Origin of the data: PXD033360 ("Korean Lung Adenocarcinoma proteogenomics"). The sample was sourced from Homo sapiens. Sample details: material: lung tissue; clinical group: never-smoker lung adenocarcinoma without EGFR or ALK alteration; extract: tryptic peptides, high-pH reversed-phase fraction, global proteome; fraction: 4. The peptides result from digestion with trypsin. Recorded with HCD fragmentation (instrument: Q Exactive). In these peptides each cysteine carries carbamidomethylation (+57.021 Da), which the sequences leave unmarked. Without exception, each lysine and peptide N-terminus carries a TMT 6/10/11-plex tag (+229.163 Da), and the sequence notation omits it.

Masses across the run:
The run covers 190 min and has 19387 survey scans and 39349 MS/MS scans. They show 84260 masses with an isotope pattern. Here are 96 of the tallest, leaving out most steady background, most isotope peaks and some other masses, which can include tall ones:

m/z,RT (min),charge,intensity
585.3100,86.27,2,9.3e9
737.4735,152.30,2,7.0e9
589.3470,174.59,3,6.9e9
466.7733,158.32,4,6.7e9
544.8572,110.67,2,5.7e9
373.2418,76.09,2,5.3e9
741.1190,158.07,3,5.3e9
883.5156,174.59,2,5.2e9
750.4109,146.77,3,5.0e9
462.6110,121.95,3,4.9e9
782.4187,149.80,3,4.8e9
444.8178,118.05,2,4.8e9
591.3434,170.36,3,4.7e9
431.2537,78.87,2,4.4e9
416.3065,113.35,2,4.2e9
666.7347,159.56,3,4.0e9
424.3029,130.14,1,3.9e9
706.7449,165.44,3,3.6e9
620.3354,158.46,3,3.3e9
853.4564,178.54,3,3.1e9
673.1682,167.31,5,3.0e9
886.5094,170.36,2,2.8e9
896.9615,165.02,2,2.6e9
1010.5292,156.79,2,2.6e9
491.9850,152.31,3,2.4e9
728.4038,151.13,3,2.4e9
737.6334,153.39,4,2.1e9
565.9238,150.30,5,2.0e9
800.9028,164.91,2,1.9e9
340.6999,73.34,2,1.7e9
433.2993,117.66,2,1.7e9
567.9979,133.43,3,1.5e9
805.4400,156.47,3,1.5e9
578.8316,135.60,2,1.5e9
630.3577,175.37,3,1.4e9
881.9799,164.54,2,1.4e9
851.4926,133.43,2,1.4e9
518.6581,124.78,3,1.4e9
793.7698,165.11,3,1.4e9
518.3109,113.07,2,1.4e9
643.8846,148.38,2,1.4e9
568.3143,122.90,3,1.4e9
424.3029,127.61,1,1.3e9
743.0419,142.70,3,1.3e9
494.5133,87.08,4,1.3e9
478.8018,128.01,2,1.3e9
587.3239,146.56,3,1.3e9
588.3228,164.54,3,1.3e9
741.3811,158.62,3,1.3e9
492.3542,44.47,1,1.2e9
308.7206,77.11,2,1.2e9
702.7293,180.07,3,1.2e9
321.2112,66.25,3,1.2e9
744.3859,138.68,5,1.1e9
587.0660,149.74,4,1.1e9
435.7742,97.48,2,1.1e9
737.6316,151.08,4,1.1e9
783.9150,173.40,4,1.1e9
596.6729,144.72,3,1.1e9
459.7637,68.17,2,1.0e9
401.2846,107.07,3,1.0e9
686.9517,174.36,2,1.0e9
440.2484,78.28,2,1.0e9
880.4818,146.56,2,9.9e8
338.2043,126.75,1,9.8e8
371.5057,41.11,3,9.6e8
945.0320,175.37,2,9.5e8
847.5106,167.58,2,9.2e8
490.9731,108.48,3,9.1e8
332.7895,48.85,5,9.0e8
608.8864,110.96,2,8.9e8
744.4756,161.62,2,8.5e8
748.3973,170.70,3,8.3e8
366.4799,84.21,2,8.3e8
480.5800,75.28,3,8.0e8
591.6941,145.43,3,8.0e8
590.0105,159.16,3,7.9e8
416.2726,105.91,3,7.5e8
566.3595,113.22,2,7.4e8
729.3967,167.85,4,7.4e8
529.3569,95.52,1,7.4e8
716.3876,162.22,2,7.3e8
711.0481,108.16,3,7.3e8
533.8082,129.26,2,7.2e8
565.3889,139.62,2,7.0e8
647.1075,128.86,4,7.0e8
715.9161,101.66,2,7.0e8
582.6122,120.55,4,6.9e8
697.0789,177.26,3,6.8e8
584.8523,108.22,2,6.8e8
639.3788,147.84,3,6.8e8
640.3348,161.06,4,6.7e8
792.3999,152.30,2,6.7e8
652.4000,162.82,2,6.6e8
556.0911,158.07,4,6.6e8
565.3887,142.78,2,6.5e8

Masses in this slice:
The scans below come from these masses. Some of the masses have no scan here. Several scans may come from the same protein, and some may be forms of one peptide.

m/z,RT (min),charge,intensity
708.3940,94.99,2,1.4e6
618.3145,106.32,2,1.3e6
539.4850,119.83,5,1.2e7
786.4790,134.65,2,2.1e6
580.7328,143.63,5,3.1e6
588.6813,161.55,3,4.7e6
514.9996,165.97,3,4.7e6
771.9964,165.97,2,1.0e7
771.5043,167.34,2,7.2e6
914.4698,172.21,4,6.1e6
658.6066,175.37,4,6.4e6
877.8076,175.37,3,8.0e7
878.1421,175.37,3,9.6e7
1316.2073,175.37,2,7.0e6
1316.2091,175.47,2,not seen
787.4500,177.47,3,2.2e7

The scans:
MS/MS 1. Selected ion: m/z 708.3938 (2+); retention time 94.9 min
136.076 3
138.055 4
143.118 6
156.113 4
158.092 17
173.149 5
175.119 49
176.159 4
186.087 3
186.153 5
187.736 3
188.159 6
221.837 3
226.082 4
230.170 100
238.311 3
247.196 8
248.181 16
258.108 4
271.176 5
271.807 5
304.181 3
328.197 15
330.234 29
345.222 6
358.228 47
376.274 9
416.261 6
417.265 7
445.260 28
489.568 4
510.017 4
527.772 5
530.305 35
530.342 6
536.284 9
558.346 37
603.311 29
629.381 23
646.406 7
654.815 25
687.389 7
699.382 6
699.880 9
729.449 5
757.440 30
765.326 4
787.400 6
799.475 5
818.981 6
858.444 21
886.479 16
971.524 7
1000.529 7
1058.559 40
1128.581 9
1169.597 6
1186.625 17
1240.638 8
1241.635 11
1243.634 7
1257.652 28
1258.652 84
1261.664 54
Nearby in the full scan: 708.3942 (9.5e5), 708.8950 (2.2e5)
Peptide candidates:
- QSLAQENAGLR, 99%
Fragment annotation:
* 175.12 = y1
* 345.22 = y3
* 416.26 = y4
* 530.31 = y5
* 787.40 = y7
* 858.44 = y8
* 971.52 = y9
* 1058.56 = y10
* 358.23 = b1
* 445.26 = b2
* 558.35 = b3
* 629.38 = b4
* 757.44 = b5
* 886.48 = b6
* 1000.53 = b7
* 1128.58 = b9
* 158.09 = y1-NH3
* 271.18 = y2-NH3
* 328.20 = y3-NH3
* 330.23 = a1
* 417.27 = a2
* 530.34 = a3
* 729.45 = a5
* 699.38 = p-H2O 2+
* 699.88 = p-NH3 2+
* 186.09 = internal NA
* 258.11 = internal QE
* 230.17 = tag ion

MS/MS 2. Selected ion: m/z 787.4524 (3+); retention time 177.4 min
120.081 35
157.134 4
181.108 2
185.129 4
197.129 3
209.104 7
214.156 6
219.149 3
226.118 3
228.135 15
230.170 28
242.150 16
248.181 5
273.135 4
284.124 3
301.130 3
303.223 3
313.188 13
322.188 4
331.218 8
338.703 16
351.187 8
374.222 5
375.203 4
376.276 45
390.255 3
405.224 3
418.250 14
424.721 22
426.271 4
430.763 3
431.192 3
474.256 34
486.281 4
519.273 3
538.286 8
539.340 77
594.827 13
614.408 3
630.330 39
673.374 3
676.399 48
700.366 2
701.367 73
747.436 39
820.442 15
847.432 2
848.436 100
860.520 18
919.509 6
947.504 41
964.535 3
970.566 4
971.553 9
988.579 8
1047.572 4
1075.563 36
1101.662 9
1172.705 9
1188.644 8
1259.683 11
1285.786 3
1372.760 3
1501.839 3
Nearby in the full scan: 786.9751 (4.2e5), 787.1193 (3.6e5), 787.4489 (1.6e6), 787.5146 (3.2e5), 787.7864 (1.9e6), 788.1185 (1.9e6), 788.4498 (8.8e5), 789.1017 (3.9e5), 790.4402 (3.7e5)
Peptide candidates:
- TSPDAFVQLALQLAHYK, 99%
Fragment annotation:
* 376.28 = y1
* 539.34 = y2
* 676.40 = y3
* 338.70 = y3 2+
* 747.44 = y4
* 374.22 = y4 2+
* 860.52 = y5
* 430.76 = y5 2+
* 988.58 = y6
* 1101.66 = y7
* 1172.71 = y8
* 1285.79 = y9
* 331.22 = b1
* 418.25 = b2
* 630.33 = b4
* 701.37 = b5
* 848.44 = b6
* 947.50 = b7
* 1075.56 = b8
* 1188.64 = b9
* 1259.68 = b10
* 1372.76 = b11
* 971.55 = y6-NH3
* 486.28 = y6-NH3 2+
* 303.22 = a1
* 390.26 = a2
* 673.37 = a5
* 820.44 = a6
* 919.51 = a7
* 1047.57 = a8
* 157.13 = internal LA-CO
* 181.11 = internal AH-CO
* 185.13 = internal LA
* 209.10 = internal AH
* 214.16 = internal QL-CO
* 228.14 = internal VQ
* 242.15 = internal QL
* 273.14 = internal HY-CO
* 284.12 = internal PDA
* 301.13 = internal HY
* 313.19 = internal QLA
* 322.19 = internal LAH
* 375.20 = internal FVQ
* 426.27 = internal QLAL
* 431.19 = internal PDAF
* 120.08 = immonium F
* 230.17 = tag ion

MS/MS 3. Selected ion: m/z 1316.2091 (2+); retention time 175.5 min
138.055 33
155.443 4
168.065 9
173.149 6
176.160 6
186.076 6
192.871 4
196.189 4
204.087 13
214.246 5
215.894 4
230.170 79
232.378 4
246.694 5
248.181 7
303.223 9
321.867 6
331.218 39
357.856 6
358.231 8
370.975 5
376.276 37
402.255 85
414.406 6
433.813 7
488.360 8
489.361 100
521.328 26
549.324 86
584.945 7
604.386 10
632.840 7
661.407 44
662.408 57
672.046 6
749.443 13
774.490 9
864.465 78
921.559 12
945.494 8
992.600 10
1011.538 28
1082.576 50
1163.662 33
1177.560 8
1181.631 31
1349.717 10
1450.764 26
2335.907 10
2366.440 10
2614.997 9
Peptide candidates:
- TAFISDFAVTADGNAFIGDIK, 99%
Fragment annotation:
* 376.28 = y1
* 489.36 = y2
* 604.39 = y3
* 661.41 = y4
* 774.49 = y5
* 921.56 = y6
* 992.60 = y7
* 1163.66 = y9
* 1349.72 = y11
* 1450.76 = y12
* 331.22 = b1
* 402.26 = b2
* 549.32 = b3
* 662.41 = b4
* 749.44 = b5
* 864.47 = b6
* 1011.54 = b7
* 1082.58 = b8
* 1181.63 = b9
* 303.22 = a1
* 521.33 = a3
* 230.17 = tag ion

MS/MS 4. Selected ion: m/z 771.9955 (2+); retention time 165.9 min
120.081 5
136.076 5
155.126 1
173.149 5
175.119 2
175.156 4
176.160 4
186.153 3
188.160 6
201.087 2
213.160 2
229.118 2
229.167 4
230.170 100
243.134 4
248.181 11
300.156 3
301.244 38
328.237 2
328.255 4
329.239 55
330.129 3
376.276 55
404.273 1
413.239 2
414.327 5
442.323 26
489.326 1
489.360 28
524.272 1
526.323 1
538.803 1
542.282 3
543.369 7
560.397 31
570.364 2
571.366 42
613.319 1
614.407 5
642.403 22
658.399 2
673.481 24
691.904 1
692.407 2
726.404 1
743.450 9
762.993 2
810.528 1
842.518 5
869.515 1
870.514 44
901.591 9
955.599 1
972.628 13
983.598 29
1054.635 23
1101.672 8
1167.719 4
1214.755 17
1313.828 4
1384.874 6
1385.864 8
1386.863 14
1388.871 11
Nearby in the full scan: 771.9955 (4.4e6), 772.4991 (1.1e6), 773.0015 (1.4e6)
Peptide candidates:
- VLEAEVLALK, 99%
Fragment annotation:
* 376.28 = y1
* 489.36 = y2
* 560.40 = y3
* 673.48 = y4
* 901.59 = y6
* 972.63 = y7
* 1101.67 = y8
* 1214.76 = y9
* 329.24 = b1
* 442.32 = b2
* 571.37 = b3
* 642.40 = b4
* 870.51 = b6
* 983.60 = b7
* 1054.64 = b8
* 1167.72 = b9
* 955.60 = y7-NH3
* 301.24 = a1
* 414.33 = a2
* 543.37 = a3
* 614.41 = a4
* 842.52 = a6
* 762.99 = p-H2O 2+
* 201.09 = internal EA
* 213.16 = internal VL
* 229.12 = internal EV
* 243.13 = internal LE
* 300.16 = internal AEV
* 330.13 = internal EAE
* 413.24 = internal AEVL
* 230.17 = tag ion

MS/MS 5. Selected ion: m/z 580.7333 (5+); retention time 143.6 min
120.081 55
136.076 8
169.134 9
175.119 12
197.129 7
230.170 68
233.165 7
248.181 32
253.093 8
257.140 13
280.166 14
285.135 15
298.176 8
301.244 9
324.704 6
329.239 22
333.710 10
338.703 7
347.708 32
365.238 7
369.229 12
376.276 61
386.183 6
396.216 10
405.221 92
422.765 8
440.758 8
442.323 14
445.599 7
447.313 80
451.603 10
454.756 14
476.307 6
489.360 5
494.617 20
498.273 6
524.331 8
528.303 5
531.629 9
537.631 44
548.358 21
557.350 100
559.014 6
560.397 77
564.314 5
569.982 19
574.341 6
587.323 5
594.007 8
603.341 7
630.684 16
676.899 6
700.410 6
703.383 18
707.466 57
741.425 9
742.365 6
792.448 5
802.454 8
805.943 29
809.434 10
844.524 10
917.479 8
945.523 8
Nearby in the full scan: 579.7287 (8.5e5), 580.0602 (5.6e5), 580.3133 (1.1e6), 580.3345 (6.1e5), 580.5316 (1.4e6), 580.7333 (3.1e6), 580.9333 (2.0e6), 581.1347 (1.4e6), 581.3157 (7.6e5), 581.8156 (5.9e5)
Peptide candidates:
- VLDHDVSKEEPVTFHFLAK picked at isotope +1, 99%
Fragment annotation:
* 376.28 = y1
* 447.31 = y2
* 560.40 = y3
* 707.47 = y4
* 844.52 = y5
* 422.77 = y5 2+
* 329.24 = b1
* 442.32 = b2
* 557.35 = b3
* 347.71 = b4 2+
* 809.43 = b5
* 405.22 = b5 2+
* 454.76 = b6 2+
* 498.27 = b7 2+
* 676.90 = b8 2+
* 451.60 = b8 3+
* 741.43 = b9 2+
* 494.62 = b9 3+
* 805.94 = b10 2+
* 537.63 = b10 3+
* 569.98 = b11 3+
* 338.70 = b4-H2O 2+
* 396.22 = b5-H2O 2+
* 945.52 = b13-H2O 2+
* 301.24 = a1
* 169.13 = internal PV-CO
* 197.13 = internal PV
* 253.09 = internal DH
* 257.14 = internal FH-CO
* 280.17 = internal PVT-H2O
* 285.14 = internal FH
* 298.18 = internal PVT
* 386.18 = internal TFH
* 574.34 = internal SKE
* 703.38 = internal SKEE
* 120.08 = immonium F
* 230.17 = tag ion

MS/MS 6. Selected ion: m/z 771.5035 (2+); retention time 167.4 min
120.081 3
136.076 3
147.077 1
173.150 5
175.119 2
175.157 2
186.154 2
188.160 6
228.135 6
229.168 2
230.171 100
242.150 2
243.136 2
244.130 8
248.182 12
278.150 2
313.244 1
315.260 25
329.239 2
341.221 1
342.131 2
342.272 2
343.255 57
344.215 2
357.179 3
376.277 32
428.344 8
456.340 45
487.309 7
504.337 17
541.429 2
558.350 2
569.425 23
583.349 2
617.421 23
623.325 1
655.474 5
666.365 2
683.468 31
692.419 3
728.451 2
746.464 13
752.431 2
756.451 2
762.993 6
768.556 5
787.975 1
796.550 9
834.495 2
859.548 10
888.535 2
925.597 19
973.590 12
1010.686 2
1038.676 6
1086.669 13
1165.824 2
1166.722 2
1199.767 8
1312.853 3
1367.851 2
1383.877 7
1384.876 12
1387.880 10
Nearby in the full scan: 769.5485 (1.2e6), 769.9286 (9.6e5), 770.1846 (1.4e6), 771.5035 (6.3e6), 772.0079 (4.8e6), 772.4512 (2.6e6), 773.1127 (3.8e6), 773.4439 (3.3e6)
Peptide candidates:
- LLLNLELQK, 99%
Fragment annotation:
* 376.28 = y1
* 504.34 = y2
* 617.42 = y3
* 746.46 = y4
* 859.55 = y5
* 973.59 = y6
* 1086.67 = y7
* 1199.77 = y8
* 343.26 = b1
* 456.34 = b2
* 569.43 = b3
* 683.47 = b4
* 796.55 = b5
* 925.60 = b6
* 1038.68 = b7
* 487.31 = y2-NH3
* 728.45 = y4-H2O
* 315.26 = a1
* 428.34 = a2
* 541.43 = a3
* 655.47 = a4
* 768.56 = a5
* 1010.69 = a7
* 762.99 = p-NH3 2+
* 228.14 = internal LN
* 242.15 = internal LQ
* 243.14 = internal LE
* 341.22 = internal LLN
* 357.18 = internal NLE
* 230.17 = tag ion

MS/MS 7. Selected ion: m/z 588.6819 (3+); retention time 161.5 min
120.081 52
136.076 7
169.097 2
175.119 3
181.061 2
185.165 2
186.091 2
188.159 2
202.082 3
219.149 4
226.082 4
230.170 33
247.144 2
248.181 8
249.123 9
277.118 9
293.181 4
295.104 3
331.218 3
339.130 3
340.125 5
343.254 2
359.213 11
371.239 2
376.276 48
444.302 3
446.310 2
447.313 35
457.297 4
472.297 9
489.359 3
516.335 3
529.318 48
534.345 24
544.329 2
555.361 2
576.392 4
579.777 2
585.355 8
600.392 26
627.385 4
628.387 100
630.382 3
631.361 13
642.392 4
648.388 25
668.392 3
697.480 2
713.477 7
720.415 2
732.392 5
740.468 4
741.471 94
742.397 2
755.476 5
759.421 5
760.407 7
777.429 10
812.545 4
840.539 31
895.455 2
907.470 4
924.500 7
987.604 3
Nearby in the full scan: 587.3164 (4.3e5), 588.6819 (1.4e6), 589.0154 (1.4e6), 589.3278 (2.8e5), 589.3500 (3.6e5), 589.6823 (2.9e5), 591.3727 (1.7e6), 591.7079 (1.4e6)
Peptide candidates:
- ELGVLVFENSAK, 99%
Fragment annotation:
* 376.28 = y1
* 447.31 = y2
* 534.35 = y3
* 648.39 = y4
* 777.43 = y5
* 924.50 = y6
* 359.21 = b1
* 472.30 = b2
* 529.32 = b3
* 628.39 = b4
* 741.47 = b5
* 840.54 = b6
* 987.60 = b7
* 516.34 = y3-H2O
* 630.38 = y4-H2O
* 631.36 = y4-NH3
* 759.42 = y5-H2O
* 760.41 = y5-NH3
* 907.47 = y6-NH3
* 331.22 = a1
* 444.30 = a2
* 600.39 = a4
* 713.48 = a5
* 812.55 = a6
* 202.08 = internal NS
* 219.15 = internal VF-CO
* 247.14 = internal VF
* 249.12 = internal FE-CO
* 277.12 = internal FE
* 120.08 = immonium F
* 230.17 = tag ion

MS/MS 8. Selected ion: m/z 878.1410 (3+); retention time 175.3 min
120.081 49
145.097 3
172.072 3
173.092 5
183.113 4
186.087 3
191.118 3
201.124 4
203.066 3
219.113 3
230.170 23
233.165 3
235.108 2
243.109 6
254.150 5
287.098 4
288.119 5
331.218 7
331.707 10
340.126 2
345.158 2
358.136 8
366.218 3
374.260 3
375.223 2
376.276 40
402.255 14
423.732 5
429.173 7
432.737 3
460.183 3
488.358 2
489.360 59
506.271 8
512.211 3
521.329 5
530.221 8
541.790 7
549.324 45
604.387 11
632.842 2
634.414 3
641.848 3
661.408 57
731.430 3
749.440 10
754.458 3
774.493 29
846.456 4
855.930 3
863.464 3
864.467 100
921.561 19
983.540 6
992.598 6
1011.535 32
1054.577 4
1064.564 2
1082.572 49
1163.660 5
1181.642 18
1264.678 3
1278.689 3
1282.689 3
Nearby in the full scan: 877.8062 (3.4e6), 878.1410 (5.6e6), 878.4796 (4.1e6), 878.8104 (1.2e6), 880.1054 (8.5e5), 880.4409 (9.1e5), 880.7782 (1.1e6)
Peptide candidates:
- TAFISDFAVTADGNAFIGDIK picked at isotope +1, 99%
Fragment annotation:
* 376.28 = y1
* 489.36 = y2
* 604.39 = y3
* 661.41 = y4
* 774.49 = y5
* 921.56 = y6
* 992.60 = y7
* 1163.66 = y9
* 1278.69 = y10
* 331.22 = b1
* 402.26 = b2
* 549.32 = b3
* 749.44 = b5
* 864.47 = b6
* 1011.54 = b7
* 1082.57 = b8
* 1181.64 = b9
* 1282.69 = b10
* 731.43 = b5-H2O
* 846.46 = b6-H2O
* 1064.56 = b8-H2O
* 1264.68 = b10-H2O
* 374.26 = a2
* 521.33 = a3
* 983.54 = a7
* 1054.58 = a8
* 145.10 = internal TA-CO
* 172.07 = internal GN
* 173.09 = internal TA
* 183.11 = internal IS-H2O
* 186.09 = internal NA
* 191.12 = internal AF-CO
* 201.12 = internal IS
* 203.07 = internal SD
* 219.11 = internal AF
* 243.11 = internal GNA
* 287.10 = internal DGN
* 288.12 = internal TAD
* 358.14 = internal ADGN
* 120.08 = immonium F
* 230.17 = tag ion

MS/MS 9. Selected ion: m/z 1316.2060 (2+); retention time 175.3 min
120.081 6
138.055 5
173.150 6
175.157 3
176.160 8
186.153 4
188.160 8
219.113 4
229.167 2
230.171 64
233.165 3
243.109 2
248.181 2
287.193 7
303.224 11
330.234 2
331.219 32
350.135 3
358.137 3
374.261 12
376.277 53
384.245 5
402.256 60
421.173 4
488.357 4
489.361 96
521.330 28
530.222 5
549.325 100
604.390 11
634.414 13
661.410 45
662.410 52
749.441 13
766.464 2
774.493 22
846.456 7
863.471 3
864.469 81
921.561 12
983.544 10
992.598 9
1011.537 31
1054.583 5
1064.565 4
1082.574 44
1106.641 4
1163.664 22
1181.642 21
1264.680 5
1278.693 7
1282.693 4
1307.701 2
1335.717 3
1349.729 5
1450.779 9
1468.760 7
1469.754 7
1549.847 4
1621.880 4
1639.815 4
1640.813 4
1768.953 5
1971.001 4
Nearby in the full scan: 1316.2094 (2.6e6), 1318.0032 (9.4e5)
The same precursor as scan 3 and at about the same time. Shared peaks include scan 3's y3, y4, y5, y6, y7, y9, y11 and y12.
Peptide candidates:
- TAFISDFAVTADGNAFIGDIK, 99%
Fragment annotation:
* 376.28 = y1
* 489.36 = y2
* 604.39 = y3
* 661.41 = y4
* 774.49 = y5
* 921.56 = y6
* 992.60 = y7
* 1106.64 = y8
* 1163.66 = y9
* 1278.69 = y10
* 1349.73 = y11
* 1450.78 = y12
* 1549.85 = y13
* 331.22 = b1
* 402.26 = b2
* 549.33 = b3
* 662.41 = b4
* 749.44 = b5
* 864.47 = b6
* 1011.54 = b7
* 1082.57 = b8
* 1181.64 = b9
* 1282.69 = b10
* 1468.76 = b12
* 1639.82 = b14
* 1971.00 = b17
* 384.25 = b2-H2O
* 846.46 = b6-H2O
* 1064.57 = b8-H2O
* 1264.68 = b10-H2O
* 1335.72 = b11-H2O
* 303.22 = a1
* 374.26 = a2
* 521.33 = a3
* 634.41 = a4
* 983.54 = a7
* 1054.58 = a8
* 1307.70 = p-NH3 2+
* 219.11 = internal AF
* 243.11 = internal GNA
* 350.14 = internal SDF
* 358.14 = internal ADGN
* 421.17 = internal SDFA
* 120.08 = immonium F
* 230.17 = tag ion
* 1469.75 = b12 isotope
* 1640.81 = b14 isotope

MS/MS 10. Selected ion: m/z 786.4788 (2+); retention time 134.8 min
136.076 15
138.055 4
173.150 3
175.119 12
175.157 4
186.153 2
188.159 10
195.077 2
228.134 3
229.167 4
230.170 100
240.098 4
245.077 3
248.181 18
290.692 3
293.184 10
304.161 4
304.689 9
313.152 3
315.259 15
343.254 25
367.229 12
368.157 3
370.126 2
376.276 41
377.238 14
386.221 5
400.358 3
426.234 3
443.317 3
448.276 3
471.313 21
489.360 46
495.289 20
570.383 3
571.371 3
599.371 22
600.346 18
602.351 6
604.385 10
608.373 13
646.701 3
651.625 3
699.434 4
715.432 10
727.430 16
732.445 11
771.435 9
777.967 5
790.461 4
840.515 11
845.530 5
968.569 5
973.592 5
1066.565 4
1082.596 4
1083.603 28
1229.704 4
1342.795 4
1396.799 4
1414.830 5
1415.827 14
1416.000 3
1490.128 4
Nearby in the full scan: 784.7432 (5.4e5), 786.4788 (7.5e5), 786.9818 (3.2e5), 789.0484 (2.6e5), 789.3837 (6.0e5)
Peptide candidates:
- LQQQLQDIK, 99%
Fragment annotation:
* 376.28 = y1
* 489.36 = y2
* 604.39 = y3
* 732.45 = y4
* 845.53 = y5
* 973.59 = y6
* 1229.70 = y8
* 343.25 = b1
* 471.31 = b2
* 599.37 = b3
* 727.43 = b4
* 840.52 = b5
* 968.57 = b6
* 1083.60 = b7
* 1066.57 = b7-NH3
* 315.26 = a1
* 443.32 = a2
* 571.37 = a3
* 699.43 = a4
* 777.97 = p-NH3 2+
* 230.17 = tag ion

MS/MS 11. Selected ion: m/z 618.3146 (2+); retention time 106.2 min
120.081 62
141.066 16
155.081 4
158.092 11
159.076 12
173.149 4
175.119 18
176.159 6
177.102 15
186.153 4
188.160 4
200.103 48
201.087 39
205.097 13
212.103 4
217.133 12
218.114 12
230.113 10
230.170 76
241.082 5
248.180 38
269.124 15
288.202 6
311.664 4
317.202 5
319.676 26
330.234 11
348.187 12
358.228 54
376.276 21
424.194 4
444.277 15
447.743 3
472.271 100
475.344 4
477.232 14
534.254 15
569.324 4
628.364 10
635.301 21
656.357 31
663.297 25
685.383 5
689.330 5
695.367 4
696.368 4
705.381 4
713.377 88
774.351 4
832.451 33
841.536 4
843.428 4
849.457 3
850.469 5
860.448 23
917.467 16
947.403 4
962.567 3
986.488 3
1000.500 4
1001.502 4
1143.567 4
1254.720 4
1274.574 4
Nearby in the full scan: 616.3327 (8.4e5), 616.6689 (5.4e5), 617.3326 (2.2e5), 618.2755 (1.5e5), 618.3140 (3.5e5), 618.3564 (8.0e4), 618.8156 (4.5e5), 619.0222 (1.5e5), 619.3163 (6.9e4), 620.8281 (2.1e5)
Peptide candidates:
- QNPSGFGTQA, 99%
Fragment annotation:
* 218.11 = y2
* 358.23 = b1
* 472.27 = b2
* 569.32 = b3
* 656.36 = b4
* 713.38 = b5
* 860.45 = b6
* 917.47 = b7
* 200.10 = y2-H2O
* 201.09 = y2-NH3
* 695.37 = b5-H2O
* 1000.50 = b8-H2O
* 330.23 = a1
* 444.28 = a2
* 628.36 = a4
* 685.38 = a5
* 832.45 = a6
* 141.07 = internal GT-H2O
* 159.08 = internal GT
* 177.10 = internal GF-CO
* 205.10 = internal GF
* 212.10 = internal NP
* 230.11 = internal TQ
* 120.08 = immonium F
* 230.17 = tag ion
* 1001.50 = b8-H2O isotope

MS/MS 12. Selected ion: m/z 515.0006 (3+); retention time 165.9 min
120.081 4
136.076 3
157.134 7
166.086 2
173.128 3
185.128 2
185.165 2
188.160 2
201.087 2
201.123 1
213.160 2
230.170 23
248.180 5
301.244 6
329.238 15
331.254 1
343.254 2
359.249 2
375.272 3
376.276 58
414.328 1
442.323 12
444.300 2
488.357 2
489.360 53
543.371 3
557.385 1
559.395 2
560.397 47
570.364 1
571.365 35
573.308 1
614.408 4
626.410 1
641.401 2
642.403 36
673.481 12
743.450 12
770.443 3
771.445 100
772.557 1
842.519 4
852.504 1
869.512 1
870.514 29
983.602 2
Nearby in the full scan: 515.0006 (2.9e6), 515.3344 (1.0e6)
The same neutral mass as scan 4, at another charge and at about the same time. Shared peaks include that scan's b3, b4, b6, b7, y1, y2, y3 and y4.
Peptide candidates:
- VLEAEVLALK, 99%
Fragment annotation:
* 376.28 = y1
* 489.36 = y2
* 560.40 = y3
* 673.48 = y4
* 772.56 = y5
* 329.24 = b1
* 442.32 = b2
* 571.37 = b3
* 642.40 = b4
* 771.45 = b5
* 870.51 = b6
* 983.60 = b7
* 359.25 = y1-NH3
* 852.50 = b6-H2O
* 301.24 = a1
* 414.33 = a2
* 543.37 = a3
* 614.41 = a4
* 743.45 = a5
* 842.52 = a6
* 157.13 = internal LA-CO
* 185.13 = internal LA
* 185.17 = internal VL-CO
* 201.09 = internal EA
* 213.16 = internal VL
* 230.17 = tag ion

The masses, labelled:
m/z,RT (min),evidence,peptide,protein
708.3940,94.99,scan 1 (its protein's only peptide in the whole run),QSLAQENAGLR,HOOK2 (rests on one peptide)
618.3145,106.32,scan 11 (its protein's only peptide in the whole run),QNPSGFGTQA,GALE (rests on one peptide)
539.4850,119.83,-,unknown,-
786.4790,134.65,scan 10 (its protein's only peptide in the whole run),LQQQLQDIK,MIB1 (rests on one peptide)
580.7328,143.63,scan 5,VLDHDVSKEEPVTFHFLAK picked at isotope +1,NF2
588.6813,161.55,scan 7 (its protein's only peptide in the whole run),ELGVLVFENSAK,GTF2H4 (rests on one peptide)
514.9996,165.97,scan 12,VLEAEVLALK,NF2
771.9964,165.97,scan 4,VLEAEVLALK,NF2
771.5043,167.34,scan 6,LLLNLELQK,SPTBN2
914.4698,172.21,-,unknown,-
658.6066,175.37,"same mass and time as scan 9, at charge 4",TAFISDFAVTADGNAFIGDIK,ITIH1
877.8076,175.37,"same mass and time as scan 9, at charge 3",TAFISDFAVTADGNAFIGDIK,ITIH1
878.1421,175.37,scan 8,TAFISDFAVTADGNAFIGDIK picked at isotope +1,ITIH1
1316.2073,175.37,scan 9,TAFISDFAVTADGNAFIGDIK,ITIH1
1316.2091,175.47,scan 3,TAFISDFAVTADGNAFIGDIK,ITIH1
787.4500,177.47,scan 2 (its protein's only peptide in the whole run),TSPDAFVQLALQLAHYK,CPT1A (rests on one peptide)

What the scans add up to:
- Scans 4, 5 and 12: 2 peptides of Merlin (NF2, P35240). These scans cover residues 81-99 and 430-439 of its 595 residues.